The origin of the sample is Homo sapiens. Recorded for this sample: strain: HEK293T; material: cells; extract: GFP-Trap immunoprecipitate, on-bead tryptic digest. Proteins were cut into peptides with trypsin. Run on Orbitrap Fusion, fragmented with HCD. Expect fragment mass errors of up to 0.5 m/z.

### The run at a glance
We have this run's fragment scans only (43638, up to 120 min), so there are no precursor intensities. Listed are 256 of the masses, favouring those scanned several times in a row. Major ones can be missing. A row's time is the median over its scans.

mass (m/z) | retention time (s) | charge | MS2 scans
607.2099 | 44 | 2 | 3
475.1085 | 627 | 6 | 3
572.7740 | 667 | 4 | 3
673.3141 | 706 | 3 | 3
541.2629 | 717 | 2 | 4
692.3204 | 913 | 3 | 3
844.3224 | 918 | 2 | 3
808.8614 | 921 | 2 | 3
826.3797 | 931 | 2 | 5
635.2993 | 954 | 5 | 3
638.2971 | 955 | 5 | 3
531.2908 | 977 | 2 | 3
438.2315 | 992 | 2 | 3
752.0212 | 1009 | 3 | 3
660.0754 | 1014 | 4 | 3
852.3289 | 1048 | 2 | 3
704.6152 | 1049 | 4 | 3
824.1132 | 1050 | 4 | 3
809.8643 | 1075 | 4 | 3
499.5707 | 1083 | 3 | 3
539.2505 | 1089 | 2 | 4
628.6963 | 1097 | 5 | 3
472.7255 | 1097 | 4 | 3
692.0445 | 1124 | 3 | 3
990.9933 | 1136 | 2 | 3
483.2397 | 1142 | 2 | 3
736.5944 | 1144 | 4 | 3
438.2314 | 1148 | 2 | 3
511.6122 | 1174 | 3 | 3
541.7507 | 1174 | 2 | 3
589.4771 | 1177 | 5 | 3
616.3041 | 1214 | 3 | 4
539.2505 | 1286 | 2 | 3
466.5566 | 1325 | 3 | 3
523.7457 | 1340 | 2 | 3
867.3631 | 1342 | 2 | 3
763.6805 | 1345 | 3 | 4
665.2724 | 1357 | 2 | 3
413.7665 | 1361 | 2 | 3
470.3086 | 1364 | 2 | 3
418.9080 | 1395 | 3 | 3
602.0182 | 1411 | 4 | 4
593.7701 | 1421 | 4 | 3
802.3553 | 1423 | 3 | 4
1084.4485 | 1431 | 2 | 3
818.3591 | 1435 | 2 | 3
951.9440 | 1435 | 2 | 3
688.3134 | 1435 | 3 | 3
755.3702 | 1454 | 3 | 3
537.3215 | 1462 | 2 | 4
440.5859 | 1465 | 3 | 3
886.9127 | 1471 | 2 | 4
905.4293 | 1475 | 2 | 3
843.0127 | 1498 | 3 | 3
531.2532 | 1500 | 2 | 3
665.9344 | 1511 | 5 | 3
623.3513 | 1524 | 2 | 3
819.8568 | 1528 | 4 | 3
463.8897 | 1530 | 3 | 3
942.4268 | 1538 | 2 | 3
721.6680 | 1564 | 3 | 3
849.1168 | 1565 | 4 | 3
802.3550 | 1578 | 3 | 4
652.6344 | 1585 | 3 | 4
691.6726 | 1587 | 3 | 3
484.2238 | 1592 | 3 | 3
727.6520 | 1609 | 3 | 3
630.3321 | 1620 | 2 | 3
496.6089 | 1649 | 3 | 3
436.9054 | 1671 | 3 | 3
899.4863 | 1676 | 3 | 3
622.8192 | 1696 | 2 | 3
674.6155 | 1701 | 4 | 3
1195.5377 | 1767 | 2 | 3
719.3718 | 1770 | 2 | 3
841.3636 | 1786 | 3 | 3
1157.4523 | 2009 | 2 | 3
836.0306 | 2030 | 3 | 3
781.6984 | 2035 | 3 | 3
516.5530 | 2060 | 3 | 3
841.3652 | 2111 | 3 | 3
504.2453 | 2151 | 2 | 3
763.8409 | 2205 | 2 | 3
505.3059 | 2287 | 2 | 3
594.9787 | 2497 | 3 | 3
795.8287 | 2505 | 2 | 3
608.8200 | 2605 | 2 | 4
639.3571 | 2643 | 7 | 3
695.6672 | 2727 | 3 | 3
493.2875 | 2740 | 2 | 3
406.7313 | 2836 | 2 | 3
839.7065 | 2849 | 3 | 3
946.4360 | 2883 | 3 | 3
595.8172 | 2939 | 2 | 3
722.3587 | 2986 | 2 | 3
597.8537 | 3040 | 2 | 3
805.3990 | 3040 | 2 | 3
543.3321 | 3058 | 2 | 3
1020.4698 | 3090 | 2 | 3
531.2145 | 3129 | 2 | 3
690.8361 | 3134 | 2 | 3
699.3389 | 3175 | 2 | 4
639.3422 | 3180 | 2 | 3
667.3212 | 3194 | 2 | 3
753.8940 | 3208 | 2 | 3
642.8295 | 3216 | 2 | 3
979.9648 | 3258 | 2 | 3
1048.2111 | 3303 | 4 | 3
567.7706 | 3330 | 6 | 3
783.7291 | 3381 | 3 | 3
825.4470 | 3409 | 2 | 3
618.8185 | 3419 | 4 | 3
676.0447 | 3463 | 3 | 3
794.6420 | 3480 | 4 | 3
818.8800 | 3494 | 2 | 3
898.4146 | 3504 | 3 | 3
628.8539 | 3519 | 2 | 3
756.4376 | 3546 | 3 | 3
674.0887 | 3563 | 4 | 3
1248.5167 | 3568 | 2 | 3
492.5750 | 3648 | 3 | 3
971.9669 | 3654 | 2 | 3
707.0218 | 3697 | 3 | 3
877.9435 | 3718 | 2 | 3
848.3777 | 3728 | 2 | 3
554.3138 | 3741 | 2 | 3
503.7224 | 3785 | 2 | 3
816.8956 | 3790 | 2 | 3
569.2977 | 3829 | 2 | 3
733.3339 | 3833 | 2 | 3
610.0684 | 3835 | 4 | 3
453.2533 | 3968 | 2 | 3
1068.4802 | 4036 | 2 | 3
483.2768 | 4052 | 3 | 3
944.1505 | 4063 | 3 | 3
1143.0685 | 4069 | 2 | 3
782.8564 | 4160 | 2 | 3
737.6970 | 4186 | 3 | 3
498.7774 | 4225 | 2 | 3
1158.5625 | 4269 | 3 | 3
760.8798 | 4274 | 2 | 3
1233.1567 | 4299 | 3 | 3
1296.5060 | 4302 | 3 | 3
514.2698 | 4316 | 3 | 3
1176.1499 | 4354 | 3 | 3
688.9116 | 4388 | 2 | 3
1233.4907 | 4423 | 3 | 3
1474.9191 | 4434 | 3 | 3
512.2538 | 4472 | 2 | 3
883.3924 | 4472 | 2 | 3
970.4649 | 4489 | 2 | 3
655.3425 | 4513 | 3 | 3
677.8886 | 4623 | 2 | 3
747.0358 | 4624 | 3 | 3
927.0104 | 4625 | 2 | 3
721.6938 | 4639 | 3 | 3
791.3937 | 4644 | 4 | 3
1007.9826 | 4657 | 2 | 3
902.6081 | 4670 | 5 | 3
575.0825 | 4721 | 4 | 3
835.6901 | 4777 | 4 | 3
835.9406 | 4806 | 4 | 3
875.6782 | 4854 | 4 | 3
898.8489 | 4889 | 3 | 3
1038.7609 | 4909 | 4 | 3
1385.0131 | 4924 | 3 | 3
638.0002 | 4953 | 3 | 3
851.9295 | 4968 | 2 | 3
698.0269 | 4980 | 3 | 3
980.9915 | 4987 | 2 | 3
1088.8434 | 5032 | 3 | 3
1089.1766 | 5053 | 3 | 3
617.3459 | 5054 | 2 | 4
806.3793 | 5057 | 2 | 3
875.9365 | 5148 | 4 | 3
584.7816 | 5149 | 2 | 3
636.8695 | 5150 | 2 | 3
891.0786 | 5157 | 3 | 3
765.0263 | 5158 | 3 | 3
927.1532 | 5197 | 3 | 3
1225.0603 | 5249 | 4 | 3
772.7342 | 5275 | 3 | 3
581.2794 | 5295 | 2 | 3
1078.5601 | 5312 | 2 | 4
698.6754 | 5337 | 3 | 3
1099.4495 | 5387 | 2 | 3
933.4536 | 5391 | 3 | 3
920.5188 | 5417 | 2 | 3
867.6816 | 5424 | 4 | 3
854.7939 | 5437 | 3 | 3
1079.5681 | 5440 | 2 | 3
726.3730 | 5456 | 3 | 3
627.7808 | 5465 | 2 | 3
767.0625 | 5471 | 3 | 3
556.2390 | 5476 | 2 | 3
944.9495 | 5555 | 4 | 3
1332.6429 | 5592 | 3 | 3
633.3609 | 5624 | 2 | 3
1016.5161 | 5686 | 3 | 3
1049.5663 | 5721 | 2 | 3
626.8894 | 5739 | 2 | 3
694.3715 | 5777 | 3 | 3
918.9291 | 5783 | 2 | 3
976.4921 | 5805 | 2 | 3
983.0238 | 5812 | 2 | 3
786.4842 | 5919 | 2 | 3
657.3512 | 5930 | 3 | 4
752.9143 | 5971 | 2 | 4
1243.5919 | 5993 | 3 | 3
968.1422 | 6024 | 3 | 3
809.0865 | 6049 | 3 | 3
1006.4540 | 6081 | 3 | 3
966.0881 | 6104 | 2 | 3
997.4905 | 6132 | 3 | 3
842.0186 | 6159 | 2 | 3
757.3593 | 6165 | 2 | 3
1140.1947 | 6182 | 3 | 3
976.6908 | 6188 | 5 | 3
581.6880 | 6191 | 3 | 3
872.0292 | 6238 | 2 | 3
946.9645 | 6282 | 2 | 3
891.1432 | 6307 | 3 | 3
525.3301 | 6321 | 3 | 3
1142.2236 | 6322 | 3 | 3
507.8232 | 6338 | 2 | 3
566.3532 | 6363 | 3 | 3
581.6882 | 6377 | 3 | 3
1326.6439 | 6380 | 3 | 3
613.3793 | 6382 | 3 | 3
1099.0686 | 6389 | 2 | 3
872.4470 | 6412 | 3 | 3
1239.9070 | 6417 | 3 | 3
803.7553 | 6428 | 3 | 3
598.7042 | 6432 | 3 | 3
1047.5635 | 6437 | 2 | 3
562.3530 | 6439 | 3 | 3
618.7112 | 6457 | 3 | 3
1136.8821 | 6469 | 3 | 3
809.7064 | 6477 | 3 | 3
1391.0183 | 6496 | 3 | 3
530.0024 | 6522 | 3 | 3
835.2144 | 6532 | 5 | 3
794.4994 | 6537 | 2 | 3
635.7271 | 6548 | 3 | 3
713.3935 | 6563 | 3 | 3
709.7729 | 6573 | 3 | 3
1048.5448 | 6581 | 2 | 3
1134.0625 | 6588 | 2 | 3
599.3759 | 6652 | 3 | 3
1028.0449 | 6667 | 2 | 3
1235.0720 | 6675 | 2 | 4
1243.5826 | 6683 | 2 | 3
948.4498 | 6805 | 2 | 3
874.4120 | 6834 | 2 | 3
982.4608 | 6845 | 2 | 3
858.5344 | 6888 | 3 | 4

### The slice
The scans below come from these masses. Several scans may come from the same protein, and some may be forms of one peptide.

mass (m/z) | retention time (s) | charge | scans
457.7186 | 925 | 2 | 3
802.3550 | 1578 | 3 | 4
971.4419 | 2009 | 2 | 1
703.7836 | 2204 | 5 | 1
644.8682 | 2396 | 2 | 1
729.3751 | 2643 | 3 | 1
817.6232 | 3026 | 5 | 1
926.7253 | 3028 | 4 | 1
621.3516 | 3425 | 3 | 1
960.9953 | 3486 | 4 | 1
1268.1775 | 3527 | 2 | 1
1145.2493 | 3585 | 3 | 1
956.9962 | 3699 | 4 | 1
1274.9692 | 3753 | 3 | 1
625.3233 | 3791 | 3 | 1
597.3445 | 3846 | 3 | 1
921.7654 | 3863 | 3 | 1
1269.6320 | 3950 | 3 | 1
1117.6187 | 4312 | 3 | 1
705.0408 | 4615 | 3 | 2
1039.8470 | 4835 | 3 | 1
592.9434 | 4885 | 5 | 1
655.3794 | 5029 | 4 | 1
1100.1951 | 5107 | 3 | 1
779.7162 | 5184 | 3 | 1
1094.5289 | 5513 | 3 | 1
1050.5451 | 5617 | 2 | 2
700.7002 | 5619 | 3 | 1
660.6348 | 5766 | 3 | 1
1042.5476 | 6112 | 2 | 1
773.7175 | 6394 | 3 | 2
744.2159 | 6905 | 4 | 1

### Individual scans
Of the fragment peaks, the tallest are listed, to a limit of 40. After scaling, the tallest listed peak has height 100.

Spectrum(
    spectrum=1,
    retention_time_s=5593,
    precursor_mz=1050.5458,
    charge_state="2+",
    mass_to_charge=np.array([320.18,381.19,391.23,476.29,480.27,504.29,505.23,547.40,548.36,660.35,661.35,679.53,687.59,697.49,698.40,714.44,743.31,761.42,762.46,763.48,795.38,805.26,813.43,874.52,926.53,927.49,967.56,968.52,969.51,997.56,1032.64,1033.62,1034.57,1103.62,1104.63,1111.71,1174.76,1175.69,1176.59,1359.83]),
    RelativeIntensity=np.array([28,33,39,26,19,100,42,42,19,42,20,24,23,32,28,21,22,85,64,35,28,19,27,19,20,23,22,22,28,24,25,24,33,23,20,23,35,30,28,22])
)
What each peak is:
y3	381.19
y4	480.27
y7	761.42
y8	874.52
y10	1032.64
y11	1103.62
y12	1174.76
b2	320.18
b3	391.23
b4	504.29
b7	813.43
b8	926.53
b9	997.56
y9-H2O	927.49
b7-H2O	795.38
a4	476.29
a9	969.51
a6 or y15-H2O 2+	714.44
b4 13C	505.23
y11 13C	1104.63
y12 13C	1175.69
Plausible peptides:
1. RYAIC(+47.98)SALAASALPALVM(+15.99)SK (very likely, 85%)
From: Large ribosomal subunit protein uL4 (RPL4, P36578)

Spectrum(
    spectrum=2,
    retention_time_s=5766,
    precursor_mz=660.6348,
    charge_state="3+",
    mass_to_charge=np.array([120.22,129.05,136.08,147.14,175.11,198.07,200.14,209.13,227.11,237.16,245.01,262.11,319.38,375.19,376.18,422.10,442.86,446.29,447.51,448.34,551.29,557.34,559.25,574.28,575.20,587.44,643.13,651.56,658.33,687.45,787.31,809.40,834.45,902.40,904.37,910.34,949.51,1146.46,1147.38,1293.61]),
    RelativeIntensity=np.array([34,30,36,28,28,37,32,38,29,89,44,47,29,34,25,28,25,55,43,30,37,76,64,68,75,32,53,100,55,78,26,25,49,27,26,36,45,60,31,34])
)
What each peak is: nothing assigned
Plausible peptides: unknown

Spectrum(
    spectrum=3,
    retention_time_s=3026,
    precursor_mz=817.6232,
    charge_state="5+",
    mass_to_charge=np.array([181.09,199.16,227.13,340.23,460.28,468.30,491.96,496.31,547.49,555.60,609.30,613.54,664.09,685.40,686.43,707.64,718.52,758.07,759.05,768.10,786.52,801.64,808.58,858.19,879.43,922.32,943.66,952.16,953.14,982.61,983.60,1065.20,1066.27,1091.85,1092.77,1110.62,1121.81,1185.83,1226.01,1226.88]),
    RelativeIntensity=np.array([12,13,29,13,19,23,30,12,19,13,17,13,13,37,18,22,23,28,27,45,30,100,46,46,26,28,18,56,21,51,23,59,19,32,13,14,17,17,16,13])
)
What each peak is:
y4	460.28
y6	685.40
y7	786.52
y9	982.61
y9 2+	491.96
y10	1110.62
y11 2+	613.54
y12 2+	664.09
y13 2+	707.64
y14 2+	758.07
y15 2+	801.64
y16 2+	858.19
y20 2+	1091.85
y23 2+	1226.01
b8	879.43
b13 2+	718.52
b14 2+	768.10
b18 2+	952.16
b20 2+	1065.20
b21 2+	1121.81
b22 2+	1185.83
b2-NH3	227.13
y6 13C	686.43
y9 13C	983.60
Plausible peptides:
1. SRTNM(+15.99)SSVKTPETVVPTAPELQISTSTDQPVTPKPTSR (very likely, 90%)
From: Mediator of DNA damage checkpoint protein 1 (MDC1, Q14676)

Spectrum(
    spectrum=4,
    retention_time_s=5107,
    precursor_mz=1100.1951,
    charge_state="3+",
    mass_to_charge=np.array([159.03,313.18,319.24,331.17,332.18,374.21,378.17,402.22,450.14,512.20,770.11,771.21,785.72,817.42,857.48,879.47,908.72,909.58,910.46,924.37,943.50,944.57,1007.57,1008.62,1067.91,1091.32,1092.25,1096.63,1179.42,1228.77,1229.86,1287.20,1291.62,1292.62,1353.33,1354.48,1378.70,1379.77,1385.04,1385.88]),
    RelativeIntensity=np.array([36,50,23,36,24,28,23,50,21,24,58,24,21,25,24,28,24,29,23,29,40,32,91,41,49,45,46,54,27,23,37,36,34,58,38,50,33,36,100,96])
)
What each peak is:
y8	910.46
y9	1007.57
y27 2+	1385.04
b3	331.17
b4	402.22
b18 2+	879.47
b3-H2O	313.18
b5-H2O	512.20
b9-H2O	924.37
a4	374.21
immonium W	159.03
y9 13C	1008.62
Plausible peptides:
1. GSWAQPVDTGVSEASLGDGEPHIPSLLSM(+15.99)STR picked at isotope +1 (very likely, 90%)
From: Constitutive coactivator of PPAR-gamma-like protein 2 (FAM120C, Q9NX05)

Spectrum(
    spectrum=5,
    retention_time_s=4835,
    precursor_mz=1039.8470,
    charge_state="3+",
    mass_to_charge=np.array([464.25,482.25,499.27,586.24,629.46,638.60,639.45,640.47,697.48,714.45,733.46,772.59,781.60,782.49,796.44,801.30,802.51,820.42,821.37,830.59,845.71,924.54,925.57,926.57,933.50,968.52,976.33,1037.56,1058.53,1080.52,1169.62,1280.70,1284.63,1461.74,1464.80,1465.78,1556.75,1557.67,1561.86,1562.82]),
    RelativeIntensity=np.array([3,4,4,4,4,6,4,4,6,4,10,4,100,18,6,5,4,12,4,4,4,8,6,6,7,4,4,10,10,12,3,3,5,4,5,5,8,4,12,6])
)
What each peak is:
y6	733.46
y7	820.42
y8	933.50
y9	1080.52
y11	1280.70
y13	1464.80
y14	1561.86
y14 2+	781.60
b5	499.27
b15	1556.75
y14-H2O 2+	772.59
b5-NH3	482.25
y7 13C	821.37
y13 13C	1465.78
b15 13C	1557.67
y14 13C	1562.82
Plausible peptides:
1. ASNPEPSFKANENGLPPSSIFLSPNEAFR (very likely, 90%)
From: BCL-6 corepressor (BCOR, Q6W2J9)

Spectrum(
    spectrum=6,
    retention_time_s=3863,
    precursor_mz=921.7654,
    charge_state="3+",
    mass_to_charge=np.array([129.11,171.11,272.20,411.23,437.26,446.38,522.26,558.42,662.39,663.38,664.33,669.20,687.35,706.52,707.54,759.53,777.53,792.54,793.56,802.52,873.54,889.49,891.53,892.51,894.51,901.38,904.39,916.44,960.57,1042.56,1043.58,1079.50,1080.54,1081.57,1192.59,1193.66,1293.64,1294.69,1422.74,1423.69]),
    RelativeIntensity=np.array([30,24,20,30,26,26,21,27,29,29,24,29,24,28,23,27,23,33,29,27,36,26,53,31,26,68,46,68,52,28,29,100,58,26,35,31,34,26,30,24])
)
What each peak is:
y3	411.23
y4	558.42
y5	687.35
y6	802.52
y7	916.44
y8	1079.50
y9	1192.59
y10	1293.64
y11	1422.74
b4	437.26
b7	792.54
b8	891.53
b8 2+	446.38
b9	1042.56
y1-H2O	129.11
b12-H2O 2+	662.39
b14-H2O 2+	777.53
a3	272.20
b8-H2O or b22 3+	873.54
b8 13C	892.51
y8 13C	1080.54
y9 13C	1193.66
y10 13C	1294.69
y11 13C	1423.69
Plausible peptides:
1. IDAHLNKVC(+47.98)PTTETIYNDEFYTK (very likely, 90%)
From: Ubiquitin-like modifier-activating enzyme 6 (UBA6, A0AVT1)

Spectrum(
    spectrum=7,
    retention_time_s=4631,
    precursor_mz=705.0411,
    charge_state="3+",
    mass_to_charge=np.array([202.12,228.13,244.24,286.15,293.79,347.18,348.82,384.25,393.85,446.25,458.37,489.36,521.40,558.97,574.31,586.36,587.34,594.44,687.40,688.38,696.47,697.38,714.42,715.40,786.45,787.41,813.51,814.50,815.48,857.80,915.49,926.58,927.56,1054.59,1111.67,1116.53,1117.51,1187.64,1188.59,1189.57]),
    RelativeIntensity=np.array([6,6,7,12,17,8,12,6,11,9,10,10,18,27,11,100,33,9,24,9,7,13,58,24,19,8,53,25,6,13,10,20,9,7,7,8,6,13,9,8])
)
What each peak is: nothing assigned
Plausible peptides: unidentified

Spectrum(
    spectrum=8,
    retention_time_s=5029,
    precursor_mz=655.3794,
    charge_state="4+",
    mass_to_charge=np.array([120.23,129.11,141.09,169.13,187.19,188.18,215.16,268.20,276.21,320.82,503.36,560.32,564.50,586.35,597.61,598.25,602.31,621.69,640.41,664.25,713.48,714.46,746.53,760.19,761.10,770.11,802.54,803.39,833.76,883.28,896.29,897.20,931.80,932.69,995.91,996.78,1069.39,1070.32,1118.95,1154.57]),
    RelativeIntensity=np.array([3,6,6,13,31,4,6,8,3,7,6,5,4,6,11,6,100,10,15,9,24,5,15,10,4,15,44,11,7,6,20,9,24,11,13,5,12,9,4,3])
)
What each peak is:
y4	503.36
y5	640.41
y5 2+	320.82
y15 2+	896.29
y17 2+	995.91
y18 2+	1069.39
y19 2+	1118.95
y19 3+	746.53
y20 2+	1154.57
y20 3+	770.11
y21 3+	802.54
b2	215.16
a2	187.19
y16 3+ or b17-H2O 3+	621.69
y11 2+ or y17 3+	664.25
y16 2+ or b17-H2O 2+	931.80
immonium F	120.23
Plausible peptides:
1. TLPAVFKAPIRPDIVNFVHTNLR (near certain, 99%)
From: Large ribosomal subunit protein uL4 (RPL4, P36578)

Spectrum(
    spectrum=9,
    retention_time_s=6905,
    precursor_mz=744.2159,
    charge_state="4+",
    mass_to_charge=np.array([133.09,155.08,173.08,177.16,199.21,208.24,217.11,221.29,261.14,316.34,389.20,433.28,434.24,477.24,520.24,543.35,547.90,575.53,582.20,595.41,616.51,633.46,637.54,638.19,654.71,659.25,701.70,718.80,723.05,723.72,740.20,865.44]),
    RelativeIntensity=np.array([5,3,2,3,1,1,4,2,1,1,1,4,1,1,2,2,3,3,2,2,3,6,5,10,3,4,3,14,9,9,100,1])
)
What each peak is: nothing assigned
Plausible peptides: no peptide assigned

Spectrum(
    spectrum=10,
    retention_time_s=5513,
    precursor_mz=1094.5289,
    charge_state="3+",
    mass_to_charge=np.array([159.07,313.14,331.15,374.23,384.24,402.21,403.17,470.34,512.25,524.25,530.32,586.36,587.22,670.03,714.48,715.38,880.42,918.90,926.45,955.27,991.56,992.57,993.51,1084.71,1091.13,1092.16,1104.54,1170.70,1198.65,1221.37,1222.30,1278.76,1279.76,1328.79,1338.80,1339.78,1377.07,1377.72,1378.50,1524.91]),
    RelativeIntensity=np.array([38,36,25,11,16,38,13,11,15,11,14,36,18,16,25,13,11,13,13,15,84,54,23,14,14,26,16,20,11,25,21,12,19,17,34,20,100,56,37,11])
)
What each peak is:
y9	991.56
y10	1104.54
y12	1338.80
y12 2+	670.03
y14	1524.91
y23 2+	1170.70
y24 2+	1221.37
y25 2+	1278.76
y27 2+	1377.07
b3	331.15
b4	402.21
b5	530.32
b3-H2O	313.14
b4-H2O	384.24
b5-H2O	512.25
a4	374.23
immonium W	159.07
b4 13C	403.17
y9 13C	992.57
y12 13C	1339.78
Plausible peptides:
1. GSWAQPVDTGVSEASLGDGEPHIPSLLSMSTR (very likely, 90%)
From: Constitutive coactivator of PPAR-gamma-like protein 2 (FAM120C, Q9NX05)

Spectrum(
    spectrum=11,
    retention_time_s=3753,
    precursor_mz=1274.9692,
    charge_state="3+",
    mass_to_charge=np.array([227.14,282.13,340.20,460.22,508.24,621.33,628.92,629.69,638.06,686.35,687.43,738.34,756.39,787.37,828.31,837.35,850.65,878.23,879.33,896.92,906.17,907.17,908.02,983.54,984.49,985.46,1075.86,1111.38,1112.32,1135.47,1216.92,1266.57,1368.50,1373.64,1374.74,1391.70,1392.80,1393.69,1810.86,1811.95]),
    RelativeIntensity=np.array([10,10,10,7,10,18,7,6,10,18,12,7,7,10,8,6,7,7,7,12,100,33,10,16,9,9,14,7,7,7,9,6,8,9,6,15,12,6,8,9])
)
What each peak is:
y4	460.22
y6	686.35
y7	787.37
y9	983.54
y17	1810.86
y17 2+	906.17
y20 2+	1075.86
b13	1391.70
b16 2+	837.35
y14-H2O 2+	756.39
b13-H2O	1373.64
y9 13C	984.49
b13-H2O 13C	1374.74
b13 13C	1392.80
y17 13C	1811.95
Plausible peptides:
1. TNM(+15.99)SSVKNPESTVPIAPELPPSTSTEQPVTPEPTSR picked at isotope +1 (very likely, 85%)
From: Mediator of DNA damage checkpoint protein 1 (MDC1, Q14676)

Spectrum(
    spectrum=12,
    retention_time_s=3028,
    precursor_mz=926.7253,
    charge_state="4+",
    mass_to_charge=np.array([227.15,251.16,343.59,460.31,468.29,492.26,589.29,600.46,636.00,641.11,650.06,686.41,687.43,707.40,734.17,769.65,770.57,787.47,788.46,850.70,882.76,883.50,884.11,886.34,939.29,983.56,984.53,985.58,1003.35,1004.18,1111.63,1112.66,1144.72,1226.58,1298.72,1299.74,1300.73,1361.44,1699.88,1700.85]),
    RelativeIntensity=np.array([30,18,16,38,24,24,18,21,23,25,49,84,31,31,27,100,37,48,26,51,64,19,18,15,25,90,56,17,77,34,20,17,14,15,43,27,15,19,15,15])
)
What each peak is:
y4	460.31
y5	589.29
y6	686.41
y6 2+	343.59
y7	787.47
y8	886.34
y9	983.56
y9 2+	492.26
y10	1111.63
y11	1226.58
y16	1699.88
y16 2+	850.70
b11 2+	600.46
b12	1298.72
b12 2+	650.06
b14 2+	734.17
b15 2+	769.65
b17 2+	882.76
b18 2+	939.29
b19 2+	1003.35
b26 2+	1361.44
b12-H2O 2+	641.11
y6 13C	687.43
y7 13C	788.46
y9 13C	984.53
y10 13C	1112.66
b12 13C	1299.74
y16 13C	1700.85
Plausible peptides:
1. NRSSVKTPETVVPAAPELQPSTSTDQPVTPEPTSR (very likely, 90%)
From: Mediator of DNA damage checkpoint protein 1 (MDC1, Q14676)

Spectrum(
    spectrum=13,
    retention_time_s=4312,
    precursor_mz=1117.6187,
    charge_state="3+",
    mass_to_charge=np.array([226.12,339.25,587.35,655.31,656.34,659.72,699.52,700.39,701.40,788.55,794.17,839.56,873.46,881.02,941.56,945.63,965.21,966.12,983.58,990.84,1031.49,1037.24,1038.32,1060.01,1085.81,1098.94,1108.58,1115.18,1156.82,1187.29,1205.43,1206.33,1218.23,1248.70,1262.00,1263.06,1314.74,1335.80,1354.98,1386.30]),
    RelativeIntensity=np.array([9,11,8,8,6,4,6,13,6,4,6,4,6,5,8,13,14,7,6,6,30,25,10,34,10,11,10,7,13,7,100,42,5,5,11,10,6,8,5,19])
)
What each peak is:
y6	655.31
y12	1248.70
y18 2+	965.21
y21 2+	1108.58
y22 2+	1156.82
y24 2+	1262.00
y29 3+	1037.24
b3	339.25
y9 or b8	941.56
y23 2+ or b22 2+	1205.43
Plausible peptides:
1. LQPQITM(+15.99)IPPSAQPPRTQTPPLGQTPQLGLK picked at isotope +1 (very likely, 85%)
From: Eukaryotic translation initiation factor 4 gamma 2 (EIF4G2, P78344)

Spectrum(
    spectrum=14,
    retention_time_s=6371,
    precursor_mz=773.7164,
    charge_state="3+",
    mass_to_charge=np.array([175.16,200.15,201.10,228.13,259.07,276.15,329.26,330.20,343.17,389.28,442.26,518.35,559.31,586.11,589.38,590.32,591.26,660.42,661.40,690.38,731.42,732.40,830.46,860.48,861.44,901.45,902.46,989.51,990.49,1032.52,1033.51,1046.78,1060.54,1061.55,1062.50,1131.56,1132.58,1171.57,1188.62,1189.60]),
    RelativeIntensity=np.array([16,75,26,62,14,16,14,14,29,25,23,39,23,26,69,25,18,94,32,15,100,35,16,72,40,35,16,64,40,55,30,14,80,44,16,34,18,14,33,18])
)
What each peak is:
y1	175.16
y2	276.15
y3	389.28
y4	518.35
y5	589.38
y6	660.42
y7	731.42
y8	860.48
y9	989.51
y10	1060.54
y11	1188.62
y19 2+	1046.78
b2	228.13
b3	343.17
b4	442.26
b9	1032.52
b10	1131.56
y2-NH3	259.07
y11-NH3	1171.57
a2	200.15
b7 or b15 2+	830.46
b8 or b17 2+	901.45
y5 13C	590.32
y6 13C	661.40
y7 13C	732.40
y8 13C	861.44
y9 13C	990.49
b9 13C	1033.51
y10 13C	1061.55
b10 13C	1132.58
y11 13C	1189.60
Plausible peptides:
1. NLDVMKEAMVQAEEAAAEITR (near certain, 99%)
From: Nucleolar protein 56 (NOP56, O00567)

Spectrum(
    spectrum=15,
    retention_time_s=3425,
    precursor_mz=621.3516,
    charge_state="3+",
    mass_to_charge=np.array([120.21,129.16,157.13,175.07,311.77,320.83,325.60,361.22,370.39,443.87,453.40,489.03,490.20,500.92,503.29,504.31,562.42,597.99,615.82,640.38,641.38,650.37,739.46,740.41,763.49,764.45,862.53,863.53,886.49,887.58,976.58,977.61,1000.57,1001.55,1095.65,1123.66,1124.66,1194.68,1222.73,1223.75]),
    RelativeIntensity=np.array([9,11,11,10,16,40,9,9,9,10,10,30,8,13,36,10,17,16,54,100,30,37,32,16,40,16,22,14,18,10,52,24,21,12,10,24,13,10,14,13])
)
Against scan 8, the neutral mass is about 756.46 Da lighter. The peaks in common include scan 8's y4, y5 and y5 2+.
What each peak is:
y1	175.07
y4	503.29
y5	640.38
y5 2+	320.83
y6	739.46
y6 2+	370.39
y7	886.49
y8	1000.57
y8 2+	500.92
b6	650.37
b6 2+	325.60
b7	763.49
b8	862.53
b9	976.58
b9 2+	489.03
b10	1123.66
b10 2+	562.42
b11	1222.73
y1-H2O	157.13
y10-H2O 2+ or y15 3+	597.99
y10-H2O or a11	1194.68
immonium F	120.21
y4 13C	504.31
y5 13C	641.38
y6 13C	740.41
b7 13C	764.45
b8 13C	863.53
y7 13C	887.58
b9 13C	977.61
y8 13C	1001.55
b10 13C	1124.66
b11 13C	1223.75
Plausible peptides:
1. APIRPDIVNFVHTNLR (near certain, 99%)
From: Large ribosomal subunit protein uL4 (RPL4, P36578)

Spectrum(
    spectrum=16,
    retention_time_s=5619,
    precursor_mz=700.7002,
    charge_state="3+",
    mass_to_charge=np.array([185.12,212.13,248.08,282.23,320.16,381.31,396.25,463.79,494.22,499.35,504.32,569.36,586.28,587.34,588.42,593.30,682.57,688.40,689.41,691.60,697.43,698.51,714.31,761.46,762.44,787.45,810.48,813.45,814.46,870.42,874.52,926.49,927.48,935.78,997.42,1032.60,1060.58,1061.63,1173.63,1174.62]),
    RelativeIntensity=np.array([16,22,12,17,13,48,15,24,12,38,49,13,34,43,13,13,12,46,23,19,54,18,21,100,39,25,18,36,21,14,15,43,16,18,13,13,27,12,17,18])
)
The same neutral mass as scan 1, in a different charge state and at about the same time. Shared peaks include that scan's b7, b8, b9, y3, y7, y8, y10 and y12.
What each peak is:
y3	381.31
y5	593.30
y7	761.46
y8	874.52
y10	1032.60
y12	1174.62
b2	320.16
b4	504.32
b7	813.45
b8	926.49
b8 2+	463.79
b9	997.42
b9 2+	499.35
b11-H2O 2+	569.36
y7 13C	762.44
b7 13C	814.46
b8 13C	927.48
Plausible peptides:
1. RYAIC(+47.98)SALAASALPALVM(+15.99)SK (very likely, 85%)
From: Large ribosomal subunit protein uL4 (RPL4, P36578)

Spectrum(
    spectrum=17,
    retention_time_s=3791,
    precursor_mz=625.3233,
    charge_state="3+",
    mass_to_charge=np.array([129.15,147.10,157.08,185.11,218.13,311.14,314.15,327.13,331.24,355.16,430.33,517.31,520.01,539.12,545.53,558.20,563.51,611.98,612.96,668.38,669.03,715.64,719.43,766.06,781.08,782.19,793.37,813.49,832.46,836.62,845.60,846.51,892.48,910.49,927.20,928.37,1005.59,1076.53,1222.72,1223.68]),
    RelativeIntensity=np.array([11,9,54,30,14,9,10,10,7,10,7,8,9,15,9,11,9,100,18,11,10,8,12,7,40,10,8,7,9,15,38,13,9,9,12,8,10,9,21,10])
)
What each peak is:
y1	147.10
y8	892.48
y9	1005.59
y13 2+	668.38
b4	355.16
b6	539.12
y1-H2O	129.15
a4	327.13
Plausible peptides:
1. VASPSPSGSVLFTDEGVPK (likely, 70%)
From: Isoform 2 of NADH dehydrogenase [ubiquinone] flavoprotein 3, mitochondrial (NDUFV3, P56181-2), if the peptide is right

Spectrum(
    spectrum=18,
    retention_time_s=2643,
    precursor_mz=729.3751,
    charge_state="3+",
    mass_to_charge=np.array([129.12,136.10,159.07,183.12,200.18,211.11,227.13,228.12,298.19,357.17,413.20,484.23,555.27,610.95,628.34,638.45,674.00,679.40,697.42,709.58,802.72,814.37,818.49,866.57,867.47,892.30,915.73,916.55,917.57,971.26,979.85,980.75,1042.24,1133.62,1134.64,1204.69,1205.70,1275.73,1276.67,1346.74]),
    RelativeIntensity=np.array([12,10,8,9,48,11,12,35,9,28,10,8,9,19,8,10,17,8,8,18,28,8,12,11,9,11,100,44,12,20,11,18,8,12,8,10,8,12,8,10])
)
What each peak is:
y7	818.49
y8	917.57
y10	1133.62
y11	1204.69
y12	1275.73
y12 2+	638.45
y13	1346.74
y13 2+	674.00
y14 2+	709.58
y15 2+	802.72
y17 2+	915.73
y17 3+	610.95
y18 2+	979.85
b2	228.12
b3	357.17
y1-H2O	129.12
b2-NH3	211.11
a2	200.18
a5	555.27
immonium W	159.07
y10 13C	1134.64
y11 13C	1205.70
y12 13C	1276.67
Plausible peptides:
1. NLEPEWAAAASEVKEQTKGK (near certain, 99%)
From: Protein disulfide-isomerase A6 (PDIA6, Q15084)

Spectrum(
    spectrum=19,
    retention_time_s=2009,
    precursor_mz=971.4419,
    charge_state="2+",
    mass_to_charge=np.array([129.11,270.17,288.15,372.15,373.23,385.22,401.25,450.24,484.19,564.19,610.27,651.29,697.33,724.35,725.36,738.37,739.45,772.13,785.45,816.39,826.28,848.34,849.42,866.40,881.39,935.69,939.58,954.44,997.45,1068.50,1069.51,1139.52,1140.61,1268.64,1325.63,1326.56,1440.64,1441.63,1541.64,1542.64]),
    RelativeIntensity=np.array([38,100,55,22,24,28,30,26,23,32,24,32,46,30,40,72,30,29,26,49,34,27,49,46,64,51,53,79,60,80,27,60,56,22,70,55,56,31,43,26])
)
What each peak is:
y4	450.24
y5	564.19
y6	651.29
y7	738.37
y8	866.40
y9	997.45
y10	1068.50
y11	1139.52
y12	1268.64
y13	1325.63
b3	288.15
b4	401.25
y1-H2O	129.11
y8-H2O	848.34
y8-NH3	849.42
b3-H2O	270.17
b5-H2O	484.19
b8-NH3	785.45
a4	373.23
y7 13C	739.45
y10 13C	1069.51
y13 13C	1326.56
Plausible peptides:
1. STVLTNGEAAMQSSNSESK picked at isotope +1 (very likely, 90%)
From: ATP-dependent RNA helicase DDX18 (DDX18, Q9NVP1)

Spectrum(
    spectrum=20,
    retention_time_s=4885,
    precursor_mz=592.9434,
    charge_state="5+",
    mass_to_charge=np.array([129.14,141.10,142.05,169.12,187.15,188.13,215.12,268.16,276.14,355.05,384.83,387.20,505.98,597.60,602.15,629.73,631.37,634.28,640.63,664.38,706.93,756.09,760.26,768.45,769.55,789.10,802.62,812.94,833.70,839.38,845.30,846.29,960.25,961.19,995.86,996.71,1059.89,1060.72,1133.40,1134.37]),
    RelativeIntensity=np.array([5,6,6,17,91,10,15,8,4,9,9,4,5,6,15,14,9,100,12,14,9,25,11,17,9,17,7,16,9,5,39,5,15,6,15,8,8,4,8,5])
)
What each peak is:
y5	631.37
y6	768.45
y6 2+	384.83
y16 2+	960.25
y16 3+	640.63
y17 2+	995.86
y17 3+	664.38
y18 2+	1059.89
y18 3+	706.93
y19 2+	1133.40
y19 3+	756.09
y20 3+	789.10
y22 3+	845.30
b2	215.12
y1-H2O	129.14
a2	187.15
y6 13C	769.55
Plausible peptides:
1. N(+0.98)VTLPAVFKAPIRPDIVNFVHTNLRK (toss-up, 40%)
From: Large ribosomal subunit protein uL4 (RPL4, P36578), if the peptide is right

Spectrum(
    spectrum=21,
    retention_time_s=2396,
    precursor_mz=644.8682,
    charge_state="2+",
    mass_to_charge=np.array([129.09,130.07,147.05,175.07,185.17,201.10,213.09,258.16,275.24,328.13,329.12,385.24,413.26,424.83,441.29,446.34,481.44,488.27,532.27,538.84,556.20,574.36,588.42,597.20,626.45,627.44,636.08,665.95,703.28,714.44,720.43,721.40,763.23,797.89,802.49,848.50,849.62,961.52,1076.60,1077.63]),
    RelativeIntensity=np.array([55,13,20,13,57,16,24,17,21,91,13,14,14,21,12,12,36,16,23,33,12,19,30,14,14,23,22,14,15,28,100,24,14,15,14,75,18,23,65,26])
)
What each peak is:
y1	147.05
y6	720.43
y7	848.50
y7 2+	424.83
y8	961.52
y8 2+	481.44
y9	1076.60
y9 2+	538.84
b2	213.09
b3	328.13
b4	441.29
y1-H2O	129.09
a2	185.17
a4	413.26
parent-H2O 2+	636.08
y6 13C	721.40
y7 13C	849.62
y9 13C	1077.63
Plausible peptides:
1. VLDLQQIKGM(+15.99)K (near certain, 99%)
From: 26S proteasome non-ATPase regulatory subunit 13 (PSMD13, Q9UNM6)

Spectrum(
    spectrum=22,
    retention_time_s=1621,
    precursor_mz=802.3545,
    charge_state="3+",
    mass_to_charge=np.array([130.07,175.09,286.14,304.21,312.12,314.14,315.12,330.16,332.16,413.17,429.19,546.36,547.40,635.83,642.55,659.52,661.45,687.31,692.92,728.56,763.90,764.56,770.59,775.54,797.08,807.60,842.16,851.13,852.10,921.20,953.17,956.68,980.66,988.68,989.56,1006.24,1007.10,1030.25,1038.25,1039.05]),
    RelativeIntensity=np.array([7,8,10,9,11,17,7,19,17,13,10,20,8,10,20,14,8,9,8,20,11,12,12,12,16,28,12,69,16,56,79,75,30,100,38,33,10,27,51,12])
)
What each peak is:
y1	175.09
y15 2+	851.13
b3	286.14
b5	546.36
y3-NH3	332.16
b14-H2O 2+	728.56
b13 2+ or b7-NH3	687.31
b5 13C	547.40
Plausible peptides:
1. GLDIFSAFSSMESTMVYSCSSR (toss-up, 60%)
From: Myopalladin (MYPN, Q86TC9), if the peptide is right

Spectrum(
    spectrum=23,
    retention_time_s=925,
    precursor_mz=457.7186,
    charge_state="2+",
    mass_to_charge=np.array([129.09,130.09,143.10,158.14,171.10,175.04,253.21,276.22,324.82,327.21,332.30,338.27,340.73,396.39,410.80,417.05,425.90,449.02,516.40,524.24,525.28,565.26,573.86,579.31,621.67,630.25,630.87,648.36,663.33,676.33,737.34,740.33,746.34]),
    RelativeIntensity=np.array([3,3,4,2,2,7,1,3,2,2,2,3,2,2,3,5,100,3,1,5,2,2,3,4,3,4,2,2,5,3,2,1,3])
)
What each peak is: nothing assigned
Plausible peptides: unassigned

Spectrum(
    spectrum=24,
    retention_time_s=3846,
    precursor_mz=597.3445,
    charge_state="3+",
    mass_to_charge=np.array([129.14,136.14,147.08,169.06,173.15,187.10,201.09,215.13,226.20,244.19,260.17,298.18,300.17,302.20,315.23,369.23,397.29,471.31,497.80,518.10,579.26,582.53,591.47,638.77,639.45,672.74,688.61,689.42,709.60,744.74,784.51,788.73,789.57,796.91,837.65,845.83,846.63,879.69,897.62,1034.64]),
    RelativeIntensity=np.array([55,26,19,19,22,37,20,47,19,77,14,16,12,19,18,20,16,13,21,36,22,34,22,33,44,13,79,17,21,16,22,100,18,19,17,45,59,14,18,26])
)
What each peak is:
y1	147.08
y2	244.19
y3	315.23
y7	784.51
y8	897.62
y8 3+	300.17
y9	1034.64
y9 2+	518.10
y10 2+	582.53
y11 2+	638.77
y12 2+	688.61
y14 2+	788.73
y15 2+	845.83
b2	215.13
b3	302.20
y1-H2O	129.14
y2-H2O	226.20
y3-NH3	298.18
b4-H2O	397.29
a2	187.10
parent-H2O 3+	591.47
Plausible peptides:
1. VDSLVIEHIQVNKAPK (near certain, 99%)
From: Large ribosomal subunit protein uL22 (RPL17, P18621)

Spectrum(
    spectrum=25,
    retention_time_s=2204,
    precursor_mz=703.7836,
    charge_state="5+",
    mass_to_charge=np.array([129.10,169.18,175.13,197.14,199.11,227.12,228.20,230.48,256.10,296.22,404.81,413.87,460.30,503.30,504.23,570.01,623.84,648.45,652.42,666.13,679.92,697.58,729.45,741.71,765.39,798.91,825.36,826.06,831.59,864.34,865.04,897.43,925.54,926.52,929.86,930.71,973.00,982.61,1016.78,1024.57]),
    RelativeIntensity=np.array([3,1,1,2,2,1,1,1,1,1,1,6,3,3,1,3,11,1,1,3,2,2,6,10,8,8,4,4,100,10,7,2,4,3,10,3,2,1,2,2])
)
What each peak is:
y4	460.30
y9	982.61
y10 2+	570.01
y18 3+	666.13
y20 3+	741.71
y22 3+	798.91
y23 3+	831.59
y26 3+	929.86
b5	503.30
b7	729.45
b8 2+	413.87
b9	925.54
b10	1024.57
b18-NH3 3+ or b18-H2O 3+	623.84
y24 3+ or y16 2+	864.34
b5 13C	504.23
b9 13C	926.52
Plausible peptides:
1. SSVKTPEPVVPTAPELRPSTSTDRPVTPKPTSR (near certain, 99%)
From: Mediator of DNA damage checkpoint protein 1 (MDC1, Q14676)

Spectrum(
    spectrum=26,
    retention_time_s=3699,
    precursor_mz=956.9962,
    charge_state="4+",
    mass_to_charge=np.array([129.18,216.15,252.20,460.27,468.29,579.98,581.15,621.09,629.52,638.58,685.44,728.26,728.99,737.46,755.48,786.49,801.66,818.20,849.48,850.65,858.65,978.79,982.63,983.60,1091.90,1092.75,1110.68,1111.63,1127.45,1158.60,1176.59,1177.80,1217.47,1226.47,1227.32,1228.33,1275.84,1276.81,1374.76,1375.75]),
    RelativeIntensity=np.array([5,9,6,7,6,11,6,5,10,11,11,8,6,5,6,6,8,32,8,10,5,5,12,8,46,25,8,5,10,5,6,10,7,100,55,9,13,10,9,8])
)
Against scan 3, the neutral mass is about 259.12 Da lighter. The peaks in common include that scan's y4, y6, y7, y9, y10, y15 2+, y20 2+ and y23 2+. Moved by the same mass, divided by the ion's charge: that scan's b14 2+ to 638.58 (b12 2+ here).
What each peak is:
y4	460.27
y6	685.44
y7	786.49
y9	982.63
y10	1110.68
y15 2+	801.66
y18 2+	978.79
y20 2+	1091.90
y20 3+	728.26
y21 2+	1127.45
y22 2+	1177.80
y23 2+	1226.47
y23 3+	818.20
y24 2+	1275.84
b2	216.15
b8	849.48
b11	1176.59
b12 2+	638.58
b13	1374.76
b11-H2O	1158.60
b11-H2O 2+	579.98
b12-H2O 2+	629.52
y9 13C	983.60
y10 13C	1111.63
Plausible peptides:
1. TNMSSVKTPETVVPTAPELQISTSTDQPVTPKPTSR (very likely, 90%)
From: Mediator of DNA damage checkpoint protein 1 (MDC1, Q14676)

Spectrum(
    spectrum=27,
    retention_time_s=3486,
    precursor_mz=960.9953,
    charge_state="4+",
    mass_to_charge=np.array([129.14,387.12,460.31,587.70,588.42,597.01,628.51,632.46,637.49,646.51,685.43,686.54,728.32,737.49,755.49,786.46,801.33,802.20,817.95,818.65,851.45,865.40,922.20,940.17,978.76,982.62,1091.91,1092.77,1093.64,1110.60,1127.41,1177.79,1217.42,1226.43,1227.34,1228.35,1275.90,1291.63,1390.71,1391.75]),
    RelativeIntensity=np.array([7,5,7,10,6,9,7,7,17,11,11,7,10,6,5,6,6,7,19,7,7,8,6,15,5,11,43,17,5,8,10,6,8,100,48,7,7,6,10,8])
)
Relative to scan 26, the neutral mass is about 16.00 Da heavier. The peaks in common include scan 26's y18 2+, y20 2+, y20 3+, y21 2+, y22 2+, y23 2+, y23 3+ and y24 2+. Shifted by that mass, divided by the ion's charge: that scan's b8 to 865.40, b12 2+ to 646.51, b13 to 1390.71.
What each peak is:
y4	460.31
y5	588.42
y6	685.43
y7	786.46
y9	982.62
y10	1110.60
y17 2+	922.20
y18 2+	978.76
y20 2+	1091.91
y20 3+	728.32
y21 2+	1127.41
y22 2+	1177.79
y23 2+	1226.43
y23 3+	817.95
y24 2+	1275.90
b8	865.40
b11 2+	597.01
b12	1291.63
b12 2+	646.51
b13	1390.71
b12-H2O 2+	637.49
b13 13C	1391.75
Plausible peptides:
1. TNM(+15.99)SSVKTPETVVPTAPELQISTSTDQPVTPKPTSR (very likely, 90%)
From: Mediator of DNA damage checkpoint protein 1 (MDC1, Q14676)

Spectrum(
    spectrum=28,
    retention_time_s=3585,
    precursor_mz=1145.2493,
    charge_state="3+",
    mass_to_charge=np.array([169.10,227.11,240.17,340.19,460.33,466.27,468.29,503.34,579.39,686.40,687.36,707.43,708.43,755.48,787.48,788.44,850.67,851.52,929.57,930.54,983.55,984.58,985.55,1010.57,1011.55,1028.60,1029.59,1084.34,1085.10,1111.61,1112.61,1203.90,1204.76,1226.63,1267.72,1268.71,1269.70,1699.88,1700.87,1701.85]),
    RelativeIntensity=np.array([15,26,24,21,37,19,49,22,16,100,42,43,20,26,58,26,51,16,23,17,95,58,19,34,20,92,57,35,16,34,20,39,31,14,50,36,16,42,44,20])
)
Against scan 12, the neutral mass is about 270.15 Da lighter. Recurring here: that scan's y4, y6, y7, y9, y10, y11, y16 and y16 2+. Shifted by that mass: scan 12's b12 to 1028.60 (b10 here).
What each peak is:
y4	460.33
y6	686.40
y7	787.48
y9	983.55
y10	1111.61
y11	1226.63
y16	1699.88
y16 2+	850.67
y20 2+	1084.34
y23 2+	1203.90
b5	503.34
b9	929.57
b10	1028.60
b13	1267.72
b20 2+ or b10-H2O	1010.57
y6 13C	687.36
y7 13C	788.44
b9 13C	930.54
y9 13C	984.58
b10 13C	1029.59
y10 13C	1112.61
b13 13C	1268.71
y16 13C	1700.87
Plausible peptides:
1. SSVKTPETVVPAAPELQPSTSTDQPVTPEPTSR (very likely, 90%)
From: Mediator of DNA damage checkpoint protein 1 (MDC1, Q14676)

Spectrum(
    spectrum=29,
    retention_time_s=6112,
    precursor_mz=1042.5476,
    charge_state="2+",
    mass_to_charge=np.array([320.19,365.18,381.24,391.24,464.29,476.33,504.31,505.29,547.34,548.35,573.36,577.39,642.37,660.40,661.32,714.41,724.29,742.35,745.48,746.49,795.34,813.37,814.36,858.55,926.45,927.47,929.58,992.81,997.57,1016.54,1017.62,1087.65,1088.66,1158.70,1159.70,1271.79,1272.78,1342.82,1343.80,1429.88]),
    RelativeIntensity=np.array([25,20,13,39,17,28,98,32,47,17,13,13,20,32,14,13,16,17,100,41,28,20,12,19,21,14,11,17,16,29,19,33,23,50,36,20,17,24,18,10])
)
Compared with scan 1, this peptide measures about 16.00 Da lighter. Shared peaks include scan 1's b2, b3, b4, b7, b8 and b9. Moved by the same mass: scan 1's y3 to 365.18, y4 to 464.29, y7 to 745.48, y8 to 858.55, y10 to 1016.54.
What each peak is:
y3	365.18
y4	464.29
y5	577.39
y7	745.48
y8	858.55
y9	929.58
y10	1016.54
y11	1087.65
y12	1158.70
y13	1271.79
y14	1342.82
y15	1429.88
b2	320.19
b3	391.24
b4	504.31
b6	742.35
b7	813.37
b8	926.45
b9	997.57
b6-H2O	724.29
b7-H2O	795.34
a4	476.33
a6	714.41
b4 13C	505.29
y7 13C	746.49
b7 13C	814.36
b8 13C	927.47
y10 13C	1017.62
y11 13C	1088.66
y12 13C	1159.70
y13 13C	1272.78
y14 13C	1343.80
Plausible peptides:
1. RYAIC(+47.98)SALAASALPALVMSK (very likely, 90%)
From: Large ribosomal subunit protein uL4 (RPL4, P36578)

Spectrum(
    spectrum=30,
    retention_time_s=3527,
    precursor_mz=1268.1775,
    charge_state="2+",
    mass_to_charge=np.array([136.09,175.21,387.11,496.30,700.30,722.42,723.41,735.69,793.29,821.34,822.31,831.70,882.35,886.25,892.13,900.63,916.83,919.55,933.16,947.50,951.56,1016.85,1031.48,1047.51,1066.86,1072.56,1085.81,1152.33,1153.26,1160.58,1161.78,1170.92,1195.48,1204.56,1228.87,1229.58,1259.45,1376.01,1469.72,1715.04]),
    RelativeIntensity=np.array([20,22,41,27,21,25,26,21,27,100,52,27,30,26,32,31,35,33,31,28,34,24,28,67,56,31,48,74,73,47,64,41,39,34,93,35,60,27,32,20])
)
What each peak is:
y4	496.30
y6	723.41
y12	1376.01
y15	1715.04
y20 2+	1170.92
b6	722.42
b7	821.34
b9	1047.51
b10	1160.58
b13	1469.72
a7	793.29
b13 2+ or y13-H2O 2+	735.69
parent-H2O 2+	1259.45
immonium Y	136.09
b7 13C	822.31
Plausible peptides:
1. GHRIEEVPELPLVVEDKVEGYK (very likely, 90%)
From: Large ribosomal subunit protein uL4 (RPL4, P36578)

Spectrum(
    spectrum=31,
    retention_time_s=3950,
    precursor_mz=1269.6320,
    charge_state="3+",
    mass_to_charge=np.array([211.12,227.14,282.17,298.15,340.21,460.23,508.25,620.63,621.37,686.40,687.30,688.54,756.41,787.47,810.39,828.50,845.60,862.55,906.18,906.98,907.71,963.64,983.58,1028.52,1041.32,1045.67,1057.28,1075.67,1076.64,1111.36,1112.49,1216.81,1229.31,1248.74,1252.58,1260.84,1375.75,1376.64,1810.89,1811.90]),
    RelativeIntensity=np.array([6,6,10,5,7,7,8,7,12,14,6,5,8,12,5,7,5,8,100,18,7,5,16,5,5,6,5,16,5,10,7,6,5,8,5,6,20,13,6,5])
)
What each peak is:
y4	460.23
y6	686.40
y7	787.47
y9	983.58
y17	1810.89
y17 2+	906.18
y20 2+	1075.67
y21 2+	1111.36
b8	862.55
b13	1375.75
y14-H2O 2+	756.41
a12	1248.74
y6 13C	687.30
b13 13C	1376.64
y17 13C	1811.90
Plausible peptides:
1. TNMSSVKNPESTVPIAPELPPSTSTEQPVTPEPTSR picked at isotope +1 (very likely, 85%)
From: Mediator of DNA damage checkpoint protein 1 (MDC1, Q14676)

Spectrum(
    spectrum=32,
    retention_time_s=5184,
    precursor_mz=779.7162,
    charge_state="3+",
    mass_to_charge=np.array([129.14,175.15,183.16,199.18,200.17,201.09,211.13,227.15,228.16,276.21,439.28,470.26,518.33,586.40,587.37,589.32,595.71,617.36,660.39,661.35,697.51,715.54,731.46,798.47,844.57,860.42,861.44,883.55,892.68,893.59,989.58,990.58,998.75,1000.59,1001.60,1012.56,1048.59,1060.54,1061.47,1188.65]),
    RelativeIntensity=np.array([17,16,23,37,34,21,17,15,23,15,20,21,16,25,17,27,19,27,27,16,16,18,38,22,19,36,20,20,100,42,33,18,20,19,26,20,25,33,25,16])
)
What each peak is:
y1	175.15
y2	276.21
y4	518.33
y5	589.32
y6	660.39
y7	731.46
y8	860.42
y9	989.58
y10	1060.54
y11	1188.65
b2	228.16
b9	1048.59
b2-NH3	211.13
b8-H2O	883.55
y8 13C	861.44
y9 13C	990.58
y10 13C	1061.47
Plausible peptides:
1. NLDVMKEAM(+15.99)VQAEEAAAEITR picked at isotope +2 (toss-up, 50%)
2. NLDVM(+15.99)KEAMVQAEEAAAEITR picked at isotope +2 (toss-up, 50%)
From: Nucleolar protein 56 (NOP56, O00567)

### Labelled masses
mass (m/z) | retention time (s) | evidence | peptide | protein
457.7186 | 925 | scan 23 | unknown | -
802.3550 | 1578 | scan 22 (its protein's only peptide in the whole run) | GLDIFSAFSSMESTMVYSCSSR (uncertain) | MYPN, if the peptide is right (rests on one peptide)
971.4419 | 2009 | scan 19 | STVLTNGEAAMQSSNSESK picked at isotope +1 | DDX18
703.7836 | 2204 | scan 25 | SSVKTPEPVVPTAPELRPSTSTDRPVTPKPTSR | MDC1
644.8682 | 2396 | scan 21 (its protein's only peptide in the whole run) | VLDLQQIKGM(+15.99)K | PSMD13 (rests on one peptide)
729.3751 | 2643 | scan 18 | NLEPEWAAAASEVKEQTKGK | PDIA6
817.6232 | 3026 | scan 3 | SRTNM(+15.99)SSVKTPETVVPTAPELQISTSTDQPVTPKPTSR | MDC1
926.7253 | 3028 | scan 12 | NRSSVKTPETVVPAAPELQPSTSTDQPVTPEPTSR | MDC1
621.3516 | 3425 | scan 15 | APIRPDIVNFVHTNLR | RPL4
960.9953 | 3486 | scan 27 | TNM(+15.99)SSVKTPETVVPTAPELQISTSTDQPVTPKPTSR | MDC1
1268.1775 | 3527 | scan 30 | GHRIEEVPELPLVVEDKVEGYK | RPL4
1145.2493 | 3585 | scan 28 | SSVKTPETVVPAAPELQPSTSTDQPVTPEPTSR | MDC1
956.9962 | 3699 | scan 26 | TNMSSVKTPETVVPTAPELQISTSTDQPVTPKPTSR | MDC1
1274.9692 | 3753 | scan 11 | TNM(+15.99)SSVKNPESTVPIAPELPPSTSTEQPVTPEPTSR picked at isotope +1 | MDC1
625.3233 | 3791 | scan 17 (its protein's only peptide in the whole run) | VASPSPSGSVLFTDEGVPK (uncertain) | NDUFV3, if the peptide is right (rests on one peptide)
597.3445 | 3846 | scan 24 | VDSLVIEHIQVNKAPK | RPL17
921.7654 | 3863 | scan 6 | IDAHLNKVC(+47.98)PTTETIYNDEFYTK | UBA6
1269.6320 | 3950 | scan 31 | TNMSSVKNPESTVPIAPELPPSTSTEQPVTPEPTSR picked at isotope +1 | MDC1
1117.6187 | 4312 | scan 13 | LQPQITM(+15.99)IPPSAQPPRTQTPPLGQTPQLGLK picked at isotope +1 | EIF4G2
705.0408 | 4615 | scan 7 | unknown | -
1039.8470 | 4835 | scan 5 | ASNPEPSFKANENGLPPSSIFLSPNEAFR | BCOR
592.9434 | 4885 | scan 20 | N(+0.98)VTLPAVFKAPIRPDIVNFVHTNLRK (only a guess) | RPL4, if the peptide is right
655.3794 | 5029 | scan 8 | TLPAVFKAPIRPDIVNFVHTNLR | RPL4
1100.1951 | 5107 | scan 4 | GSWAQPVDTGVSEASLGDGEPHIPSLLSM(+15.99)STR picked at isotope +1 | FAM120C
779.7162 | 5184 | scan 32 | NLDVMKEAM(+15.99)VQAEEAAAEITR picked at isotope +2 (site uncertain) | NOP56
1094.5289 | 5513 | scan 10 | GSWAQPVDTGVSEASLGDGEPHIPSLLSMSTR | FAM120C
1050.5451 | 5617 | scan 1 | RYAIC(+47.98)SALAASALPALVM(+15.99)SK | RPL4
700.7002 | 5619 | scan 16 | RYAIC(+47.98)SALAASALPALVM(+15.99)SK | RPL4
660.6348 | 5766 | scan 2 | unknown | -
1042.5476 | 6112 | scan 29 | RYAIC(+47.98)SALAASALPALVMSK | RPL4
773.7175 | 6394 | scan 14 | NLDVMKEAMVQAEEAAAEITR | NOP56
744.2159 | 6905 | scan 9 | unknown | -

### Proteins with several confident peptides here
- Scans 1, 8, 15, 16, 29 and 30: 4 peptides of Large ribosomal subunit protein uL4 (RPL4, P36578). These scans cover residues 23-45 and 121-162 of its 427 residues. Scan 20 may belong here too.
- Scans 3, 11, 12, 25, 26, 27, 28 and 31: 6 peptides of Mediator of DNA damage checkpoint protein 1 (MDC1, Q14676). These scans cover residues 1276-1308, 1312-1349, 1355-1390 and 1520-1554 of its 2089 residues.